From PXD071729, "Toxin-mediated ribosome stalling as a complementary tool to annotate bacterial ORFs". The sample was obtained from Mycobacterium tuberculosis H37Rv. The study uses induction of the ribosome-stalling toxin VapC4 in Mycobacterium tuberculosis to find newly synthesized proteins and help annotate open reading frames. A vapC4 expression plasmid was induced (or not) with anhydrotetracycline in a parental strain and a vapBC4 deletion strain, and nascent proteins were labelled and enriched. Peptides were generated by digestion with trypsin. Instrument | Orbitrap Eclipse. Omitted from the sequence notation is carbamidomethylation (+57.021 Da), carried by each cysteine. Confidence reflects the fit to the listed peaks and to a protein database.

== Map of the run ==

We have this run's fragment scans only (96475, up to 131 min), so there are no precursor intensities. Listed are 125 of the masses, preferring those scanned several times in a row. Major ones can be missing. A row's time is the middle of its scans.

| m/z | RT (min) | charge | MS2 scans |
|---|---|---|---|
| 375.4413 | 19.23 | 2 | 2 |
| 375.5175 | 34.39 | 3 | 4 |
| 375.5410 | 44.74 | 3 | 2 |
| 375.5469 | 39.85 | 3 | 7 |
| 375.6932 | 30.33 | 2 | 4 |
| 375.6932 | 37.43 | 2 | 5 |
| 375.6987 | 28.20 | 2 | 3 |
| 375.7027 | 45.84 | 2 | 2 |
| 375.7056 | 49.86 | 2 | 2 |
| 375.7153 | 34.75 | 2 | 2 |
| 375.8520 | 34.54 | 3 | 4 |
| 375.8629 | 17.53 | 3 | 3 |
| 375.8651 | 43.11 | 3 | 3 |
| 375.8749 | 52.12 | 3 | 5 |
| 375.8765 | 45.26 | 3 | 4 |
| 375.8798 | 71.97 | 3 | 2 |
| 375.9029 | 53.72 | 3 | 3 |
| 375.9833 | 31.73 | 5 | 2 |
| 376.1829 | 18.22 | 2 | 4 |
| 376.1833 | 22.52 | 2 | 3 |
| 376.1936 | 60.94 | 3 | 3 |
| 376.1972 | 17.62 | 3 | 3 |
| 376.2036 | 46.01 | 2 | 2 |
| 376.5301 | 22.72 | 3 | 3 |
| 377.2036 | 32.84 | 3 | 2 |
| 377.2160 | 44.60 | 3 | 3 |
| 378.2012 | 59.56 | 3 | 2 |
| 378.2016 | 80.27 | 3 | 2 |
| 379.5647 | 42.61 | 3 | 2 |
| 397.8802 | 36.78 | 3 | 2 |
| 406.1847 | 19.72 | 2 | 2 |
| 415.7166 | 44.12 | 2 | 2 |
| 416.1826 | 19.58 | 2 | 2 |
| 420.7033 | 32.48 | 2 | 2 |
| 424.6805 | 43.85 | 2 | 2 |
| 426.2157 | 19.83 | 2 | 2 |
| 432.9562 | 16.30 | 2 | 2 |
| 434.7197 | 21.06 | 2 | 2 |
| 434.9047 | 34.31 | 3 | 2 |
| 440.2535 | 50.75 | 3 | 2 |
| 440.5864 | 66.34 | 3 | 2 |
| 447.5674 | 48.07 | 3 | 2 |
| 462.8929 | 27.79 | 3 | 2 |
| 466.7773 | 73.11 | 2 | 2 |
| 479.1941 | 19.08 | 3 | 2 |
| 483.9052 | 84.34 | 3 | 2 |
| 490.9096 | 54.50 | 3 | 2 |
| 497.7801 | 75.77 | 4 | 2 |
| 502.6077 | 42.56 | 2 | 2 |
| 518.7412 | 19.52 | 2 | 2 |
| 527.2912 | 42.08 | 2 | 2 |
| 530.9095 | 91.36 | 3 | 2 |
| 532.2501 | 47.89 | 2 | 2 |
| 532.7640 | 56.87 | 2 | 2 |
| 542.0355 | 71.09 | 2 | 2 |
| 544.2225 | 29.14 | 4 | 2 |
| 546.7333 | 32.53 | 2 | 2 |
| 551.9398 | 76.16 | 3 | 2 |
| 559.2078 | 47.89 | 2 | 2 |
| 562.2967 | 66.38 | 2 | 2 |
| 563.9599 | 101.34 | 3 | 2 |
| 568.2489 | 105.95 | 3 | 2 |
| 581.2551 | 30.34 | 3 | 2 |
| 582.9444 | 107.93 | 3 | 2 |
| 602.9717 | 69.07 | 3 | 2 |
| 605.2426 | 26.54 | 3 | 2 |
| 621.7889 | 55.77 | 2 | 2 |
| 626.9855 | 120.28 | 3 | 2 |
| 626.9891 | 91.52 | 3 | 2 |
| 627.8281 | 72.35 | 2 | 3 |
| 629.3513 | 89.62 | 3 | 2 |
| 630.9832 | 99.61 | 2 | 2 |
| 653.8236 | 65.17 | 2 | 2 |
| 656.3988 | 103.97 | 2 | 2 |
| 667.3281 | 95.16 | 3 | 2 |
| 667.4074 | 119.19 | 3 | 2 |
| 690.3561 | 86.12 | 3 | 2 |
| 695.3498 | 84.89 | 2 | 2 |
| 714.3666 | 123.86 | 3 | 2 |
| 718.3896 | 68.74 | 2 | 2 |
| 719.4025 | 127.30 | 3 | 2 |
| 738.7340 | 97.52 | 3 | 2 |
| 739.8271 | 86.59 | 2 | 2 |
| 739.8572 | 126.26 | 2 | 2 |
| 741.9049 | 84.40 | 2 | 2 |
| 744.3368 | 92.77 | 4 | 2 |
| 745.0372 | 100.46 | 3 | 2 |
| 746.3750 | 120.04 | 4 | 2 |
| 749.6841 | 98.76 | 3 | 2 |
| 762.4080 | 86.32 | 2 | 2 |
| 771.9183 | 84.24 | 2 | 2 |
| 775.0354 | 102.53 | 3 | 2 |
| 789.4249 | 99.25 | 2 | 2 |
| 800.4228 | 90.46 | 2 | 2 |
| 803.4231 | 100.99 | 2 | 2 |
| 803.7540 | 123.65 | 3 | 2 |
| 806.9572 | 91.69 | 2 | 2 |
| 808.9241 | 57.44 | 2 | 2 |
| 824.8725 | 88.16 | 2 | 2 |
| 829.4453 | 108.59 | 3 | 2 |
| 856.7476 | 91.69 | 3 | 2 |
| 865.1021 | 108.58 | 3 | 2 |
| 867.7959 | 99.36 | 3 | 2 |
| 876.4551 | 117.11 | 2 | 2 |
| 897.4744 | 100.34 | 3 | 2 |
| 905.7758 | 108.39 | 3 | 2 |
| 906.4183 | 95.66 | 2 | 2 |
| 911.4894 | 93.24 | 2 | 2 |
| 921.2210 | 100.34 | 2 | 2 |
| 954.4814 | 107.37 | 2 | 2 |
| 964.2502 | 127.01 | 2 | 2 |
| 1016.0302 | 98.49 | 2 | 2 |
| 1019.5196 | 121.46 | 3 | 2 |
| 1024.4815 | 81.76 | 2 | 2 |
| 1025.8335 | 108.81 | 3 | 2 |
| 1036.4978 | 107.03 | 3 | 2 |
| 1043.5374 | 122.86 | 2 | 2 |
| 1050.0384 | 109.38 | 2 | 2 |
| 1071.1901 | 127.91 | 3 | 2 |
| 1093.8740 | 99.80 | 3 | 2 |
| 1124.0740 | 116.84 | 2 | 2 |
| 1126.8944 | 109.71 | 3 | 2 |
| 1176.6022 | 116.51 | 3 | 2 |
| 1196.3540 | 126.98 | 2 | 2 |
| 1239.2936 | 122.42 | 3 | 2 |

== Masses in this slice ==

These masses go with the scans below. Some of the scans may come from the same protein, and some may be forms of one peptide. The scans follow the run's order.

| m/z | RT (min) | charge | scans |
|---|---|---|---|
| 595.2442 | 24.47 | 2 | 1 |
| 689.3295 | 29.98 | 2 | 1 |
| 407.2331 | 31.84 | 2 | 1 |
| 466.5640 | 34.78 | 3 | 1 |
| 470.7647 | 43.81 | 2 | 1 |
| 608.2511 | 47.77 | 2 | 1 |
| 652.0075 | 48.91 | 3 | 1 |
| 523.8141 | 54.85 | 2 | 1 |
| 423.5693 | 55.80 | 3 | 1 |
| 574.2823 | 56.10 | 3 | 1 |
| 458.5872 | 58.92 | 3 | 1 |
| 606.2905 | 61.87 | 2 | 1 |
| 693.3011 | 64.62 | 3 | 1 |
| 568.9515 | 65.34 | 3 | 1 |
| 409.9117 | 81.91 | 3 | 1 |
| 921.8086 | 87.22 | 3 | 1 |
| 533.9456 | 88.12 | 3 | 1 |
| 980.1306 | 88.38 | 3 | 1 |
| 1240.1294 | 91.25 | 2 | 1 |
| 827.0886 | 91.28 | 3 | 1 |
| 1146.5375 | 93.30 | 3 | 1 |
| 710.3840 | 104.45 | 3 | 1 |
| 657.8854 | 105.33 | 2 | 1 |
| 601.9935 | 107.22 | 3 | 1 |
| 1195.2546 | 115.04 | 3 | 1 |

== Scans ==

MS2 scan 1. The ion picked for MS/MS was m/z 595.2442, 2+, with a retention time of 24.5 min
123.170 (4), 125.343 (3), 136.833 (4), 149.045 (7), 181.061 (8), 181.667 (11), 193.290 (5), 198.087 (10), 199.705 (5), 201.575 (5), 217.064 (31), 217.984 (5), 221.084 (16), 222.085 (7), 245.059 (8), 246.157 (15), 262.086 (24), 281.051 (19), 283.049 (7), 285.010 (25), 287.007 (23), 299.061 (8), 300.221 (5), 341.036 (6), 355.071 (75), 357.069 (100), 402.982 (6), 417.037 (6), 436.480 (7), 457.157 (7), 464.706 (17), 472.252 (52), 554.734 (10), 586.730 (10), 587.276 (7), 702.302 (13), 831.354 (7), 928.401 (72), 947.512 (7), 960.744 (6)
ID: M[Oxidation]NPEDDPEAR
How sure: near certain, 99%
Annotated peaks: 198.087 = b2-CH4SO, 245.059 = b2-NH3, 246.157 = y2, 262.086 = b2, 457.157 = int PEDD, 464.706 = y8²⁺, 472.252 = y4, 586.730 = prec-NH3²⁺, 587.276 = y5, 702.302 = y6, 831.354 = y7, 928.401 = y8

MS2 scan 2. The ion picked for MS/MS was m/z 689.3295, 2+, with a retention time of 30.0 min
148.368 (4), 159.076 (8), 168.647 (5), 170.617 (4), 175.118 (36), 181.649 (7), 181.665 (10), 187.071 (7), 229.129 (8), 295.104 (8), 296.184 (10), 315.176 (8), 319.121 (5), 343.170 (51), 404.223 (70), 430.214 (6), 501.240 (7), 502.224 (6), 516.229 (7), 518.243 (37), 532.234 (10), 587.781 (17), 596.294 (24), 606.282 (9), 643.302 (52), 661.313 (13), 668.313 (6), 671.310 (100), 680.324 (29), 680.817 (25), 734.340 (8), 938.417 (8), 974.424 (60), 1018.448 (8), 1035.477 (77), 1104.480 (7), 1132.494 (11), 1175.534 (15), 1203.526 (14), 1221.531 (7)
ID: GERPGFQSDSAAR
How sure: near certain, 99%
Annotated peaks: 159.076 = a2, 175.118 = y1, 187.071 = b2, 229.129 = y2-NH3, 315.176 = a3, 343.170 = b3, 404.223 = y4, 501.240 = y5-H2O, 502.224 = y5-NH3, 518.243 = y10²⁺, 587.781 = y11-NH3²⁺, 596.294 = y11²⁺, 606.282 = y6, 680.324 = prec-H2O²⁺, 680.817 = prec-NH3²⁺, 734.340 = y7, 938.417 = y9, 974.424 = b9, 1018.448 = y10-NH3, 1035.477 = y10, 1132.494 = b11, 1175.534 = a12, 1203.526 = b12

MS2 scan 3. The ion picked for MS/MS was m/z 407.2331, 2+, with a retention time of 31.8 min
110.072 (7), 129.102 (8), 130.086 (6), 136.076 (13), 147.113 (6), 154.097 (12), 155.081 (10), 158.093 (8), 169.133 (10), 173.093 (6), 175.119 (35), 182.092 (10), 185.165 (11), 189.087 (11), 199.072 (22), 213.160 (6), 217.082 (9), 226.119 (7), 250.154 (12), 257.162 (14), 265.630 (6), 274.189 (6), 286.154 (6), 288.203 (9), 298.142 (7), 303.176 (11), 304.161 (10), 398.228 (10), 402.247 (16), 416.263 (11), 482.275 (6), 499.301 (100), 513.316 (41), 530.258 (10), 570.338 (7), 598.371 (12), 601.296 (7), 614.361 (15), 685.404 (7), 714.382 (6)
ID: QATPQLR
How sure: near certain, 99%
Annotated peaks: 158.093 = y1-NH3, 175.119 = y1, 182.092 = b2-H2O, 257.162 = y4²⁺, 288.203 = y2, 398.228 = prec-H2O²⁺, 416.263 = y3, 513.316 = y4, 614.361 = y5, 685.404 = y6

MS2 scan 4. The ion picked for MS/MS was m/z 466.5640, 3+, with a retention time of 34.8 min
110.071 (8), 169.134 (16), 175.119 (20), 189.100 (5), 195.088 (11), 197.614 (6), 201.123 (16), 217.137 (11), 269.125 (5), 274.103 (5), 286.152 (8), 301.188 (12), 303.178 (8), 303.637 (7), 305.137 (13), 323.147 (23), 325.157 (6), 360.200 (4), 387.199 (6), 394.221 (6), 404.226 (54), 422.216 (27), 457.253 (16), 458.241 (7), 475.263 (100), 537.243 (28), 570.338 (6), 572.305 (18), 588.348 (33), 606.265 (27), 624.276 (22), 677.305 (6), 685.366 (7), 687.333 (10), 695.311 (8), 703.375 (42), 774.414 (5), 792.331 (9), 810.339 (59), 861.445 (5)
ID: HGQVDSADLATQR
How sure: near certain, 99%
Annotated peaks: 110.071 = imm. H, 175.119 = y1, 195.088 = b2, 269.125 = b5²⁺, 274.103 = int DSA, 286.152 = y2-NH3, 303.178 = y2, 303.637 = b6-H2O²⁺, 305.137 = b3-H2O, 323.147 = b3, 387.199 = y3-NH3, 394.221 = a4, 404.226 = y3, 422.216 = b4, 457.253 = y4-H2O, 458.241 = y4-NH3, 475.263 = y4, 537.243 = b5, 570.338 = y5-H2O, 588.348 = y5, 606.265 = b6-H2O, 624.276 = b6, 677.305 = b7-H2O, 685.366 = y6-H2O, 695.311 = b7, 703.375 = y6, 774.414 = y7, 792.331 = b8-H2O, 810.339 = b8, 861.445 = y8

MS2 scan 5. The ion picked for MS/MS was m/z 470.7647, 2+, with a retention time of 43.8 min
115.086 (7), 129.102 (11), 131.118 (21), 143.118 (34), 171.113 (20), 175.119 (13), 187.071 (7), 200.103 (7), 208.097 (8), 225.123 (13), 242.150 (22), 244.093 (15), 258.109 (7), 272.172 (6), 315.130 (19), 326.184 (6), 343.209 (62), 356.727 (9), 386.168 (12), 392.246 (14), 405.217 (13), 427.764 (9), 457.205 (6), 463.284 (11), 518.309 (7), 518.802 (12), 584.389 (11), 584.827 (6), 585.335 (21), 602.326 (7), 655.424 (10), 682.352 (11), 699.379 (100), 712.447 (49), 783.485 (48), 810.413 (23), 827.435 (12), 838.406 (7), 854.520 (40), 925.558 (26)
ID: LQNLEARP
How sure: near certain, 99%
Annotated peaks: 225.123 = b2-NH3, 242.150 = b2, 272.172 = y2, 326.184 = y3-NH3, 343.209 = y3, 405.217 = y7-H2O²⁺, 585.335 = y5, 682.352 = y6-NH3, 699.379 = y6, 810.413 = y7-NH3, 827.435 = y7
Probable co-eluting peptide: VAADQAAAGALKPAR, charge 3, m/z 470.60; its peaks: 171.113 = b2, 175.119 = y1, 584.389 = y5, 655.424 = y6, 712.447 = y7, 783.485 = y8, 854.520 = y9, 925.558 = y10

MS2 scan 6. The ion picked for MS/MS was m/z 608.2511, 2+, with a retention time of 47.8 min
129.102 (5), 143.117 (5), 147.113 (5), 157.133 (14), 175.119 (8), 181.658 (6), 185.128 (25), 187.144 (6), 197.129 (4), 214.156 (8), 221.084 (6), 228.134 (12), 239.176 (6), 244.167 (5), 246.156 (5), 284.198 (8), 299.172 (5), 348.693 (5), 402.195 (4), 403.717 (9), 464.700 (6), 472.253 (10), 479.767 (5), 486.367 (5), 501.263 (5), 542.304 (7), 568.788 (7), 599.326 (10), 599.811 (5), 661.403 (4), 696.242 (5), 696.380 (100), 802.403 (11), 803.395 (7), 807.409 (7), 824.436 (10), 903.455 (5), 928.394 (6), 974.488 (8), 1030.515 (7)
Relative to scan 1, the neutral mass is about 26.01 Da heavier. Recurring here: that scan's y2, y4, y8 and y8²⁺.
ID: [Acetyl]-MNPEDDPEAR
How sure: very likely, 90%
Annotated peaks: 175.119 = y1, 246.156 = y2, 464.700 = y8²⁺, 472.253 = y4, 928.394 = y8

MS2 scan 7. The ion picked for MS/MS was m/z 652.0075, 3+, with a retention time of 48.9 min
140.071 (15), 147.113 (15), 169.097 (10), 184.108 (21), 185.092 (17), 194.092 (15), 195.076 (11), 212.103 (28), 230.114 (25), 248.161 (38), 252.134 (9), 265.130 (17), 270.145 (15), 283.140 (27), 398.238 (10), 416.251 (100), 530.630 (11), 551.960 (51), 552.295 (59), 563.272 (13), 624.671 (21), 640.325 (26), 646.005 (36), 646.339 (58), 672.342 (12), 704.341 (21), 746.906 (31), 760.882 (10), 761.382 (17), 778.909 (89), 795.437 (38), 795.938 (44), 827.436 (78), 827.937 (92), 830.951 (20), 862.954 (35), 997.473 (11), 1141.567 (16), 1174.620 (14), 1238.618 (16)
ID: QTAPPVRPM[Oxidation]TSDQLPATK
How sure: very likely, 90%
Annotated peaks: 147.113 = y1, 169.097 = int AP, 212.103 = b2-H2O, 230.114 = b2, 248.161 = y2, 252.134 = int TAP-H2O, 270.145 = int TAP, 283.140 = b3-H2O, 398.238 = y4-H2O, 416.251 = y4, 551.960 = y15³⁺, 552.295 = y15³⁺ 13C, 646.005 = prec-H2O³⁺, 646.339 = prec-NH3³⁺, 704.341 = b13-H2O²⁺, 746.906 = y14-CH4SO²⁺, 760.882 = b14-H2O²⁺, 761.382 = b14-H2O²⁺ 13C, 778.909 = y14²⁺, 795.437 = y15-CH4SO²⁺, 795.938 = y15-CH4SO²⁺ 13C, 827.436 = y15²⁺, 827.937 = y15²⁺ 13C, 830.951 = y16-CH4SO²⁺, 862.954 = y16²⁺

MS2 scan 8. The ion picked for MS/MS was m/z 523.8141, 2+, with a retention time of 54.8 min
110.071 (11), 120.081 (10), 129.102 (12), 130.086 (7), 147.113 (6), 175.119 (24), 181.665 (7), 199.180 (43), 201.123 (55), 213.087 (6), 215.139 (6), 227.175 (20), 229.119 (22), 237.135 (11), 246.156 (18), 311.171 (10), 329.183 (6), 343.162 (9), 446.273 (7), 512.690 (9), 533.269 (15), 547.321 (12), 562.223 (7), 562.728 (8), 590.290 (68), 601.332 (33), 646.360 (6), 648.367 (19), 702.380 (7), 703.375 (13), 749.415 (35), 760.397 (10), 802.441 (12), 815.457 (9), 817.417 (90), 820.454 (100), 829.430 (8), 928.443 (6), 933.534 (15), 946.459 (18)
ID: ILATTTTLGR
How sure: near certain, 99%
Annotated peaks: 175.119 = y1, 199.180 = a2, 227.175 = b2, 446.273 = y4, 547.321 = y5, 648.367 = y6, 749.415 = y7, 802.441 = y8-H2O, 820.454 = y8, 933.534 = y9

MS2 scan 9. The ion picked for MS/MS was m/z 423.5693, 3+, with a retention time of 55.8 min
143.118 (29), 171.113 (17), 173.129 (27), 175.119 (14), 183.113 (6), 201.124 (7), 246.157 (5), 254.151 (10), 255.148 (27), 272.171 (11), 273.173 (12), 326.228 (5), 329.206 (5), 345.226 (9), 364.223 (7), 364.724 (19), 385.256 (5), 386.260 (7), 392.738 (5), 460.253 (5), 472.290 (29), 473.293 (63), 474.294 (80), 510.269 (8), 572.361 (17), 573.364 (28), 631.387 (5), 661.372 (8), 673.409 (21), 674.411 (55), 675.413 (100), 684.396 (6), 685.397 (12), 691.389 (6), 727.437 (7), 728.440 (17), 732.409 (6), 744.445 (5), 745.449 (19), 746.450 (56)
ID: ELERPLADVAR
How sure: very likely, 90%
Annotated peaks: 175.119 = y1, 246.157 = y2, 345.226 = y3, 460.253 = y4, 510.269 = b4-H2O

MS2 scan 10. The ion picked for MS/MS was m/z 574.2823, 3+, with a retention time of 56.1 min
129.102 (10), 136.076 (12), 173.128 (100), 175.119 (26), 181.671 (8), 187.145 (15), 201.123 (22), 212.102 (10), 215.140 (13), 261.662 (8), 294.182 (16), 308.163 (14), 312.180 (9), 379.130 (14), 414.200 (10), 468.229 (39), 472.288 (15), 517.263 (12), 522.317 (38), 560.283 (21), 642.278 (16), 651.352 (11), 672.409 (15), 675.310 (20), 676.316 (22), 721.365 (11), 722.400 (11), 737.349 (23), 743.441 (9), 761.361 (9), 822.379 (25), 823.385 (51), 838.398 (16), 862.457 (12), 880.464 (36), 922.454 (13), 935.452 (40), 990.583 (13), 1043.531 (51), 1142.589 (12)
ID: SISSGM[Oxidation]VYGTAEPLHR
How sure: near certain, 99%
Annotated peaks: 136.076 = imm. Y, 173.128 = a2, 175.119 = y1, 201.123 = b2, 261.662 = y4²⁺, 312.180 = y2, 379.130 = int SSGM[Oxidation], 414.200 = b5-H2O, 522.317 = y4, 651.352 = y5, 722.400 = y6, 862.457 = y8-H2O, 880.464 = y8, 935.452 = b10-CH4SO, 1043.531 = y9, 1142.589 = y10

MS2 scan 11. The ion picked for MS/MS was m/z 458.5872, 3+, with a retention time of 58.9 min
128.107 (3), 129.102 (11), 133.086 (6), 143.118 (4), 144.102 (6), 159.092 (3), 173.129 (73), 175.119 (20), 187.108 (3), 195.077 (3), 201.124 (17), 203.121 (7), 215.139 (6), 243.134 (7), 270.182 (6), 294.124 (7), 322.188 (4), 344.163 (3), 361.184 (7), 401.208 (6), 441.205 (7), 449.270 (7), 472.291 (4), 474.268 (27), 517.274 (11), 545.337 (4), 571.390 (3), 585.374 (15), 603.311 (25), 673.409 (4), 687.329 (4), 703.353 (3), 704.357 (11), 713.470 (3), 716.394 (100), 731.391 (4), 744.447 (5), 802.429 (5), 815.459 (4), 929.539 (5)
ID: MVDVSEKPVTLR
How sure: very likely, 90%
Annotated peaks: 175.119 = y1, 203.121 = a2, 585.374 = y5, 713.470 = y6, 929.539 = y8
Probable co-eluting peptide: TVLELGER, charge 2, m/z 458.76; its peaks: 201.124 = b2, 361.184 = y3, 474.268 = y4, 603.311 = y5, 716.394 = y6, 815.459 = y7

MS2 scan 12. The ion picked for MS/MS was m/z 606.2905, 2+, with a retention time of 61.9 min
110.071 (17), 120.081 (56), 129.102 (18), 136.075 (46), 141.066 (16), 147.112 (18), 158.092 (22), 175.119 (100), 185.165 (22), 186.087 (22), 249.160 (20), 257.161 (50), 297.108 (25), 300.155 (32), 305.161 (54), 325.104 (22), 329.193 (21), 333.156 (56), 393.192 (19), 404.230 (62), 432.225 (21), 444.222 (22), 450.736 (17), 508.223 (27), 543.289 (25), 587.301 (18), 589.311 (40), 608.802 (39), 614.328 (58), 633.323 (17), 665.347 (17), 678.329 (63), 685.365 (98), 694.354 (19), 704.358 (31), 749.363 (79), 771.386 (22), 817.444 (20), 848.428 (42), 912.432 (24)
ID: ADLYAAVDAM[Oxidation]R
How sure: near certain, 99%
Annotated peaks: 136.075 = imm. Y, 158.092 = y1-NH3, 175.119 = y1, 300.155 = b3, 329.193 = y3-CH4SO, 393.192 = y3, 444.222 = y4-CH4SO, 508.223 = y4, 543.289 = y5-CH4SO, 614.328 = y6-CH4SO, 678.329 = y6, 685.365 = y7-CH4SO, 704.358 = b7, 749.363 = y7, 848.428 = y8-CH4SO, 912.432 = y8

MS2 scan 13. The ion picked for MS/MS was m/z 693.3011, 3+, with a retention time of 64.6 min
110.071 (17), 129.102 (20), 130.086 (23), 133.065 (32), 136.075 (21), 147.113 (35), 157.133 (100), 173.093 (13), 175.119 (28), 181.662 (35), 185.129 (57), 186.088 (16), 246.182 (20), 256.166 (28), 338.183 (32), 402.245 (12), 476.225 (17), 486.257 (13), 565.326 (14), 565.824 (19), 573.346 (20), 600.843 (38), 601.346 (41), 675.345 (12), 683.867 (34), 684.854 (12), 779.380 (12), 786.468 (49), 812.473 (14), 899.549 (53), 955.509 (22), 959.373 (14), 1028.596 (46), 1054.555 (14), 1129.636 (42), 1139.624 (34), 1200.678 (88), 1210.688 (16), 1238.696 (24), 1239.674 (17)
ID: unassigned
Some peaks fit a peptide that may have been co-isolated: AIATEIGRPVMVK, charge 2, m/z 692.90; its peaks: 147.113 = y1, 185.129 = b2, 246.182 = y2, 256.166 = b3, 486.257 = b5, 573.346 = y5, 786.468 = y7, 899.549 = y8, 1028.596 = y9, 1129.636 = y10, 1139.624 = b11, 1200.678 = y11, 1238.696 = b12

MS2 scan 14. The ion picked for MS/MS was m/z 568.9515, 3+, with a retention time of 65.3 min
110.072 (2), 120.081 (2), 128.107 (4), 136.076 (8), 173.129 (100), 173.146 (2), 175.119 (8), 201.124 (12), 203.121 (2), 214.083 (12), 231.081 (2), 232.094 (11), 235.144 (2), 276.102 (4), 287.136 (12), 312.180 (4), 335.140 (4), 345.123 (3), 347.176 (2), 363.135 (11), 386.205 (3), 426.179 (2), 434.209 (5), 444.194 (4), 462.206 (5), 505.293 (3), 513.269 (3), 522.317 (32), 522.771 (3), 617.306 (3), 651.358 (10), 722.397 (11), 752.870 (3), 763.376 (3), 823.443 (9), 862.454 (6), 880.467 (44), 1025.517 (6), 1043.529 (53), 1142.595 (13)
Against scan 10, this peptide measures about 15.99 Da lighter. The peaks in common include scan 10's y1, y2, y4, y5, y6, y8, y9 and y10.
ID: SISSGMVYGTAEPLHR
How sure: near certain, 99%
Annotated peaks: 110.072 = imm. H, 136.076 = imm. Y, 173.129 = a2, 175.119 = y1, 201.124 = b2, 214.083 = int SSG-H2O, 232.094 = int SSG, 276.102 = int SGM, 312.180 = y2, 363.135 = int SSGM, 505.293 = y4-NH3, 513.269 = y9-H2O²⁺, 522.317 = y4, 651.358 = y5, 722.397 = y6, 752.870 = y14²⁺, 823.443 = y7, 862.454 = y8-H2O, 880.467 = y8, 1025.517 = y9-H2O, 1043.529 = y9, 1142.595 = y10

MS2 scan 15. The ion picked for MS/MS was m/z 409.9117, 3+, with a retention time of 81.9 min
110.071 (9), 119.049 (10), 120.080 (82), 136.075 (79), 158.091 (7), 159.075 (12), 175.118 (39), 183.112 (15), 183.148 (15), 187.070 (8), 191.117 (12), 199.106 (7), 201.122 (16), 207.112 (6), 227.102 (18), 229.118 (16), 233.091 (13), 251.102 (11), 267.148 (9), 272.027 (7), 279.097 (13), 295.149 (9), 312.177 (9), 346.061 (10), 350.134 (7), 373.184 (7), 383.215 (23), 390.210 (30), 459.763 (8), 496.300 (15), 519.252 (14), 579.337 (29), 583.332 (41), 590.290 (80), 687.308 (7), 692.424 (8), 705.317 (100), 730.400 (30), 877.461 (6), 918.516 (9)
ID: VPLPELPHGLR
How sure: very likely, 90%
Annotated peaks: 110.071 = imm. H, 158.091 = y1-NH3, 175.118 = y1, 459.763 = y8²⁺, 579.337 = y5, 692.424 = y6, 918.516 = y8
Probable co-eluting peptide: YDAFFSLAHR, charge 3, m/z 409.54; its peaks: 279.097 = b2, 312.177 = y2, 350.134 = b3, 383.215 = y3, 496.300 = y4, 583.332 = y5, 730.400 = y6

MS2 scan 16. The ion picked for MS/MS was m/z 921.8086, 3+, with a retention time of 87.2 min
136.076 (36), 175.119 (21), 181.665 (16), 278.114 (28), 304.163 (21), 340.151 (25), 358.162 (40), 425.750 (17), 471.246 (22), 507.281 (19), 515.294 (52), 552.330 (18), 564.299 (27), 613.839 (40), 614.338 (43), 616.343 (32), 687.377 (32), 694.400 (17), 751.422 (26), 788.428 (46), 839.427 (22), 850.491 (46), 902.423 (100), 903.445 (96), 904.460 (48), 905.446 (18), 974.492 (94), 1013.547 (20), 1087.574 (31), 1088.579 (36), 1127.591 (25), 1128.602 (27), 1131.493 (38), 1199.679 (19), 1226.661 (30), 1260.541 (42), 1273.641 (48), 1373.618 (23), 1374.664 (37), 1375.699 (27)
ID: QRAPVAAGVYNVYTGELADTATPTAAR
How sure: near certain, 99%
Annotated peaks: 136.076 = imm. Y, 175.119 = y1, 278.114 = int YN, 425.750 = b9²⁺, 507.281 = b10²⁺, 515.294 = y5, 552.330 = b5, 564.299 = b11²⁺, 613.839 = b12²⁺, 614.338 = b12²⁺ 13C, 616.343 = y6, 687.377 = y7, 694.400 = b7, 751.422 = b8, 788.428 = y8, 850.491 = b9, 903.445 = y9, 974.492 = y10, 1013.547 = b10, 1087.574 = y11, 1088.579 = y11 13C, 1127.591 = b11, 1128.602 = b11 13C, 1226.661 = b12, 1273.641 = y13
Probable co-eluting peptide: EIDILENDPSLDADER, charge 2, m/z 922.43; its peaks: 304.163 = y2, 358.162 = b3, 471.246 = b4, 902.423 = y8, 1131.493 = y10, 1260.541 = y11, 1373.618 = y12

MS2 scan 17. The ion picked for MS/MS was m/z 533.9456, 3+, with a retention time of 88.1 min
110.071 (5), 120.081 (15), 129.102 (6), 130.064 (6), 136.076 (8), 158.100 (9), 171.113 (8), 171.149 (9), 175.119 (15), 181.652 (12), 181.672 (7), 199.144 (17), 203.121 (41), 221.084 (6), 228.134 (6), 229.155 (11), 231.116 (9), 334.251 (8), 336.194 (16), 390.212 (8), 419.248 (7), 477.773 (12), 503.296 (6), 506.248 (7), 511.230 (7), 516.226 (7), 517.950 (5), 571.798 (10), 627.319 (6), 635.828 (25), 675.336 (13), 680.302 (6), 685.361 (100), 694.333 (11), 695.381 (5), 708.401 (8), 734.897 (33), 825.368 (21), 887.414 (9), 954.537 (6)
ID: MVVQVRPDGWWAR
How sure: near certain, 99%
Annotated peaks: 171.149 = int VV-CO, 175.119 = y1, 199.144 = int VV, 203.121 = a2, 228.134 = int VQ, 231.116 = b2, 571.798 = y9²⁺, 627.319 = y10-NH3²⁺, 635.828 = y10²⁺, 675.336 = y5, 685.361 = y11²⁺, 734.897 = y12²⁺, 887.414 = y7

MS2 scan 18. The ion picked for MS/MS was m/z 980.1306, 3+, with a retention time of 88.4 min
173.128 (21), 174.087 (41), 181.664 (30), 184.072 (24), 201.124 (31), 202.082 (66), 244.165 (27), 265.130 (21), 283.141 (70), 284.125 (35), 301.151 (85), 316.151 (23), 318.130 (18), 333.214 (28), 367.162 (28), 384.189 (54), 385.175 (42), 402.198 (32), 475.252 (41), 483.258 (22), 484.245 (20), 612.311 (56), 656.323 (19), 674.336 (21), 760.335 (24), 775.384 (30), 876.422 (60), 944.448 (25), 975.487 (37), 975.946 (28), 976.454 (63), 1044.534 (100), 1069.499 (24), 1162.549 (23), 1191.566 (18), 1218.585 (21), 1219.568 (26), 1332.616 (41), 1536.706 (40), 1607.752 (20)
ID: NSVTVDSVDTIEAAGFNNEVTYHSGSPK
How sure: near certain, 99%
Annotated peaks: 173.128 = int VT-CO, 174.087 = a2, 184.072 = b2-H2O, 201.124 = int VT, 202.082 = b2, 244.165 = y2, 283.141 = b3-H2O, 284.125 = b3-NH3, 301.151 = b3, 316.151 = int TVD, 384.189 = b4-H2O, 385.175 = b4-NH3, 402.198 = b4, 475.252 = y5, 483.258 = b5-H2O, 484.245 = b5-NH3, 612.311 = y6, 760.335 = y14-NH3²⁺, 775.384 = y7, 876.422 = y8, 975.487 = y9, 1218.585 = y11, 1219.568 = y23²⁺, 1332.616 = y12, 1536.706 = y14, 1607.752 = y15
Probable co-eluting peptide: TTDVTGVVTLPEGTEM[Oxidation]VM[Oxidation]PGDNTNISVK, charge 3, m/z 979.81; its peaks: 318.130 = b3, 333.214 = y3, 674.336 = b7, 1044.534 = y10, 1191.566 = y11

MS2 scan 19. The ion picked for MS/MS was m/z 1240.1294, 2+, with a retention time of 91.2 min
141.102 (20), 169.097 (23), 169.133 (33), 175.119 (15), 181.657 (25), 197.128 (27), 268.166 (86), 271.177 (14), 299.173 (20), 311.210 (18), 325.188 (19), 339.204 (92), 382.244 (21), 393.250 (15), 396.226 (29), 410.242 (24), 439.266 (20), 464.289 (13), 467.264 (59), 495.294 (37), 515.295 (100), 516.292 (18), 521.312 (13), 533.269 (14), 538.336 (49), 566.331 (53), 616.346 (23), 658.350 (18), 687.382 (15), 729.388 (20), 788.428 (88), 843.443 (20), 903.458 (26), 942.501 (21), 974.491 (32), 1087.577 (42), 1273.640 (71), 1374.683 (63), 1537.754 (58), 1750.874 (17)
Relative to scan 16, the neutral mass is about 284.16 Da lighter. The peaks in common include that scan's y5, y6, y7, y8, y9, y10, y11 and y13. Shifted by that mass: that scan's b5 to 268.166 (b3 here), b7 to 410.242 (b5 here), b8 to 467.264 (b6 here), b9 to 566.331 (b7 here), b10 to 729.388 (b8 here).
ID: APVAAGVYNVYTGELADTATPTAAR
How sure: near certain, 99%
Annotated peaks: 141.102 = a2, 169.097 = b2, 169.133 = int PV-CO, 175.119 = y1, 197.128 = int PV, 268.166 = b3, 299.173 = int VAAG, 311.210 = a4, 339.204 = b4, 382.244 = a5, 396.226 = int PVAAG, 410.242 = b5, 439.266 = a6, 467.264 = b6, 495.294 = int PVAAGV, 515.295 = y5, 538.336 = a7, 566.331 = b7, 616.346 = y6, 687.382 = y7, 729.388 = b8, 788.428 = y8, 843.443 = b9, 903.458 = y9, 942.501 = b10, 974.491 = y10, 1087.577 = y11, 1273.640 = y13, 1374.683 = y14, 1537.754 = y15, 1750.874 = y17

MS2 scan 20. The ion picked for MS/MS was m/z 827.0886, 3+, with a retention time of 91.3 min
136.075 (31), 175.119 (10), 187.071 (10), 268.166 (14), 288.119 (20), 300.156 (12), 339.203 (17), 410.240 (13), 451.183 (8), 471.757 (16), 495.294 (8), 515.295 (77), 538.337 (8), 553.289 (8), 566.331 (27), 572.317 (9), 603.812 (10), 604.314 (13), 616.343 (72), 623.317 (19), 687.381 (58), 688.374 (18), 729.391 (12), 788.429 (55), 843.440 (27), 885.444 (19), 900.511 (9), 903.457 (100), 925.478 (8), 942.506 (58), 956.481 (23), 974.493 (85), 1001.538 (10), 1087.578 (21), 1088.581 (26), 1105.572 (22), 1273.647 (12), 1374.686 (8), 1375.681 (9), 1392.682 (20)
The same neutral mass as scan 19, at another charge and at about the same time. Recurring here: scan 19's y6, y7, y8, y9, y10, y11, y13 and y14.
ID: APVAAGVYNVYTGELADTATPTAAR
How sure: near certain, 98%
Annotated peaks: 136.075 = imm. Y, 175.119 = y1, 187.071 = int GE, 268.166 = b3, 288.119 = int TGE, 300.156 = int GEL, 339.203 = b4, 410.240 = b5, 451.183 = int YTGE, 495.294 = int PVAAGV, 515.295 = y5, 538.337 = a7, 566.331 = b7, 616.343 = y6, 687.381 = y7, 729.391 = b8, 788.429 = y8, 843.440 = b9, 885.444 = y9-H2O, 903.457 = y9, 925.478 = b10-NH3, 942.506 = b10, 956.481 = y10-H2O, 974.493 = y10, 1087.578 = y11, 1088.581 = y11 13C, 1105.572 = b11, 1273.647 = y13, 1374.686 = y14, 1375.681 = y14 13C, 1392.682 = b14

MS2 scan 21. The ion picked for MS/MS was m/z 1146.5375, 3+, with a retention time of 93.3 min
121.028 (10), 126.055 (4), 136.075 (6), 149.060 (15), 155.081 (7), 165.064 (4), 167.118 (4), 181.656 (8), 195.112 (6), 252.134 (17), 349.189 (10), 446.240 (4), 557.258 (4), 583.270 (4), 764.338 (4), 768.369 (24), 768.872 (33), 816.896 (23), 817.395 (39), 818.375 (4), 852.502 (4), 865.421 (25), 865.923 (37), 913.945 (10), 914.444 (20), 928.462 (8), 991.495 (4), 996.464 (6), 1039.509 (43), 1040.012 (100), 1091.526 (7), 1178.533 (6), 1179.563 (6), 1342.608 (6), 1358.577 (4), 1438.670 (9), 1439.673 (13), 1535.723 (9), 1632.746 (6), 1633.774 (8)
ID: ASELGGSQSGGYTYPPGPPPPPYSYGGPFGGPSPR as its M+2 isotope
How sure: toss-up, 60%
Annotated peaks: 136.075 = imm. Y, 252.134 = int PPG, 349.189 = int PPGP, 446.240 = int PPGPP, 768.369 = y15²⁺, 768.872 = y15²⁺ 13C, 816.896 = y16²⁺, 817.395 = y16²⁺ 13C, 865.421 = y17²⁺, 865.923 = y17²⁺ 13C, 913.945 = y18²⁺, 914.444 = y18²⁺ 13C, 928.462 = y10, 1039.509 = y21²⁺, 1040.012 = y21²⁺ 13C, 1091.526 = y11, 1358.577 = b14, 1438.670 = y14, 1439.673 = y14 13C, 1535.723 = y15

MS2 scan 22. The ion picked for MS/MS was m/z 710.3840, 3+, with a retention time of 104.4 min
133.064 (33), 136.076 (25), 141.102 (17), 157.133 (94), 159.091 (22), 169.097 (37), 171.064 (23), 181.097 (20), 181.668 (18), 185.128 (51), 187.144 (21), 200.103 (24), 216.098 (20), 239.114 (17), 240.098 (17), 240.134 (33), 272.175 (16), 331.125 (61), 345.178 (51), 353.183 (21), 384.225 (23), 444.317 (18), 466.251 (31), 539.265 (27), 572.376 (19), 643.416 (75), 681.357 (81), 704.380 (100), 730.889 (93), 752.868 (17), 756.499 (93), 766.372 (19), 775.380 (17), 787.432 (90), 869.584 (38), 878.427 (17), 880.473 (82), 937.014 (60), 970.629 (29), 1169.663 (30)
ID: QQLWLVTITDDTDRVVAR
How sure: very likely, 90%
Annotated peaks: 159.091 = imm. W, 239.114 = b2-H2O, 240.098 = b2-NH3, 353.183 = b3-NH3, 466.251 = y8²⁺, 539.265 = b4-NH3, 681.357 = y12²⁺, 704.380 = prec-H2O³⁺, 730.889 = y13²⁺, 787.432 = y14²⁺, 880.473 = y15²⁺, 937.014 = y16²⁺

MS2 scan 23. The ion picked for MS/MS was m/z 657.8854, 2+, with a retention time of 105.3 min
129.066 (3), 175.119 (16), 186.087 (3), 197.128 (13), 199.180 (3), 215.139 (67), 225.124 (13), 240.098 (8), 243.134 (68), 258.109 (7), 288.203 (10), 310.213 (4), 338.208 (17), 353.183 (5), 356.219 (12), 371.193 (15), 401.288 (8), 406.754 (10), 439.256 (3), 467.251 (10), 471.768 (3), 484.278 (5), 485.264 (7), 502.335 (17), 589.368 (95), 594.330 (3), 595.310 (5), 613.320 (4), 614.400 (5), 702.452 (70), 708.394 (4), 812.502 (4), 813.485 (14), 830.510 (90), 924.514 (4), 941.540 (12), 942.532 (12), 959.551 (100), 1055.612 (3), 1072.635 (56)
ID: ELLEQISTLIR
How sure: near certain, 99%
Annotated peaks: 175.119 = y1, 215.139 = a2, 225.124 = b2-H2O, 240.098 = int EQ-H2O, 243.134 = b2, 258.109 = int EQ, 288.203 = y2, 338.208 = b3-H2O, 353.183 = int LEQ-H2O, 356.219 = b3, 371.193 = int LEQ, 401.288 = y3, 406.754 = y7-H2O²⁺, 467.251 = b4-H2O, 471.768 = y8-NH3²⁺, 484.278 = int LLEQ, 485.264 = b4, 502.335 = y4, 589.368 = y5, 595.310 = b5-H2O, 613.320 = b5, 702.452 = y6, 708.394 = b6-H2O, 812.502 = y7-H2O, 813.485 = y7-NH3, 830.510 = y7, 941.540 = y8-H2O, 942.532 = y8-NH3, 959.551 = y8, 1055.612 = y9-NH3, 1072.635 = y9

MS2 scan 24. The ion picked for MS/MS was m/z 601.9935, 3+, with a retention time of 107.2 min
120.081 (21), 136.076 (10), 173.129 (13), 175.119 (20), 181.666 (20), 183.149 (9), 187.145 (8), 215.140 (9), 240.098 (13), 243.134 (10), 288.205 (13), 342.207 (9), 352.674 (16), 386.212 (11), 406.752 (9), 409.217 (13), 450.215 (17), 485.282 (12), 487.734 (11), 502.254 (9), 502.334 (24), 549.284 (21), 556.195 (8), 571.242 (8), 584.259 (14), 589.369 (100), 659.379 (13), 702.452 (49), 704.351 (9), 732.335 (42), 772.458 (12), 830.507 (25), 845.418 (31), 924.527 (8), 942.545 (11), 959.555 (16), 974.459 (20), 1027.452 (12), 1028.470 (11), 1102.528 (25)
Compared with scan 23, this peptide measures about 489.20 Da heavier. The peaks in common include that scan's y1, y2, y4, y5, y6, y7 and y8. Moved by the same mass: that scan's b2 to 732.335 (b6 here), b3 to 845.418 (b7 here), b4 to 974.459 (b8 here), b5 to 1102.528 (b9 here).
ID: ADM[Oxidation]RELLEQISTLIR
How sure: near certain, 99%
Annotated peaks: 175.119 = y1, 187.145 = int TL-CO, 215.140 = int TL, 243.134 = int EL, 288.205 = y2, 406.752 = y7-H2O²⁺, 487.734 = b8²⁺, 502.334 = y4, 589.369 = y5, 702.452 = y6, 732.335 = b6, 830.507 = y7, 845.418 = b7, 959.555 = y8, 974.459 = b8, 1102.528 = b9

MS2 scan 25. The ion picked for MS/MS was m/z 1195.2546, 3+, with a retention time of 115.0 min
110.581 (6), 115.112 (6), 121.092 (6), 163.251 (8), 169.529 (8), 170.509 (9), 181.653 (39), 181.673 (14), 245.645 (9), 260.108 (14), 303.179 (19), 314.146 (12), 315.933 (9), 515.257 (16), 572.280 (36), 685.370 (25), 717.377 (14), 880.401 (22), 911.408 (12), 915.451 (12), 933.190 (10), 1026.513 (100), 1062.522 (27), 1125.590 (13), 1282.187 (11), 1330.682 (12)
ID: MQPSPDSPAPLNVTVPFDSELGLQFTELGPDGAR as its M+1 isotope
How sure: toss-up, 60%
Annotated peaks: 260.108 = b2, 303.179 = y3, 515.257 = y5, 572.280 = y6, 685.370 = y7, 911.408 = b9, 915.451 = y9, 1062.522 = y10

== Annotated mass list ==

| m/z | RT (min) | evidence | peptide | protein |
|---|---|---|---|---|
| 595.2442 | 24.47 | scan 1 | M[Oxidation]NPEDDPEAR | Possible conserved membrane protein (O07241) |
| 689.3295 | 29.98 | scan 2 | GERPGFQSDSAAR | Conserved protein (I6XDU8) |
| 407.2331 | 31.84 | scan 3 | QATPQLR | Uncharacterized protein (O05888) |
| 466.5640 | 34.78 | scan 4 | HGQVDSADLATQR | bsaP |
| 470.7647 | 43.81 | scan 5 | LQNLEARP | Rv1847 |
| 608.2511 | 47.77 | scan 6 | [Acetyl]-MNPEDDPEAR | Possible conserved membrane protein (O07241) |
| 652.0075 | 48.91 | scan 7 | QTAPPVRPM[Oxidation]TSDQLPATK | Conserved protein (I6XDU8) |
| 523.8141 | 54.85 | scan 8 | ILATTTTLGR | moaC1 |
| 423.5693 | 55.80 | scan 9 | ELERPLADVAR | Possible conserved membrane protein (O07241) |
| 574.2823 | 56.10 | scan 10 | SISSGM[Oxidation]VYGTAEPLHR | Rv1847 |
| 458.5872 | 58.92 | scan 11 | MVDVSEKPVTLR | moaC1 |
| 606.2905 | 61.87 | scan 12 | ADLYAAVDAM[Oxidation]R | Conserved protein (I6XDU8) |
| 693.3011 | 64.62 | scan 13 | unknown | - |
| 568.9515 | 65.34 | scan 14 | SISSGMVYGTAEPLHR | Rv1847 |
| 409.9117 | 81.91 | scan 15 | VPLPELPHGLR | Uncharacterized protein (O05888) |
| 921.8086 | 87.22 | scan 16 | QRAPVAAGVYNVYTGELADTATPTAAR | bsaP |
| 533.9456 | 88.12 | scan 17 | MVVQVRPDGWWAR | bsaP |
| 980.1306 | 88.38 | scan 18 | NSVTVDSVDTIEAAGFNNEVTYHSGSPK | Possible conserved membrane protein (O07241) |
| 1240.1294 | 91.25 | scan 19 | APVAAGVYNVYTGELADTATPTAAR | bsaP |
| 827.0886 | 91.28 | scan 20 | APVAAGVYNVYTGELADTATPTAAR | bsaP |
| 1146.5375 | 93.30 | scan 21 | ASELGGSQSGGYTYPPGPPPPPYSYGGPFGGPSPR as its M+2 isotope (uncertain) | Possible conserved membrane protein (O07241), if the peptide is right |
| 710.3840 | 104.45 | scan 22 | QQLWLVTITDDTDRVVAR | Rv1847 |
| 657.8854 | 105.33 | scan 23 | ELLEQISTLIR | Conserved protein (I6XDU8) |
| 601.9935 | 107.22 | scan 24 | ADM[Oxidation]RELLEQISTLIR | Conserved protein (I6XDU8) |
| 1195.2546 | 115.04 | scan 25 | MQPSPDSPAPLNVTVPFDSELGLQFTELGPDGAR as its M+1 isotope (uncertain) | Rv1847, if the peptide is right |

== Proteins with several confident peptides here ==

- Scans 1, 6, 9 and 18: 3 peptides of Possible conserved membrane protein (Rv0314c, O07241). These scans cover residues 10-19, 22-32 and 180-207 of its 220 residues. Scan 21 may belong here too.
- Scans 2, 7, 12, 23 and 24: 5 peptides of Conserved protein (Rv2237A, I6XDU8). These scans cover residues 17-73 of its 78 residues.
- Scans 3 and 15: 2 peptides of Uncharacterized protein (Rv3243c, O05888). These scans cover residues 149-155 and 217-227 of its 280 residues.
- Scans 4, 16, 17, 19 and 20: 4 peptides of Biotin synthase auxiliary protein (bsaP, P9WLT7). These scans cover residues 9-35, 51-63 and 67-79 of its 79 residues.
- Scans 5, 10, 14 and 22: 3 peptides of Putative esterase Rv1847 (Rv1847, P9WIM3). These scans cover residues 92-107, 111-128 and 133-140 of its 140 residues. Scan 25 may belong here too.
- Scans 8 and 11: 2 peptides of Cyclic pyranopterin monophosphate synthase 1 (moaC1, P9WJR9). These scans cover residues 19-30 and 102-111 of its 170 residues.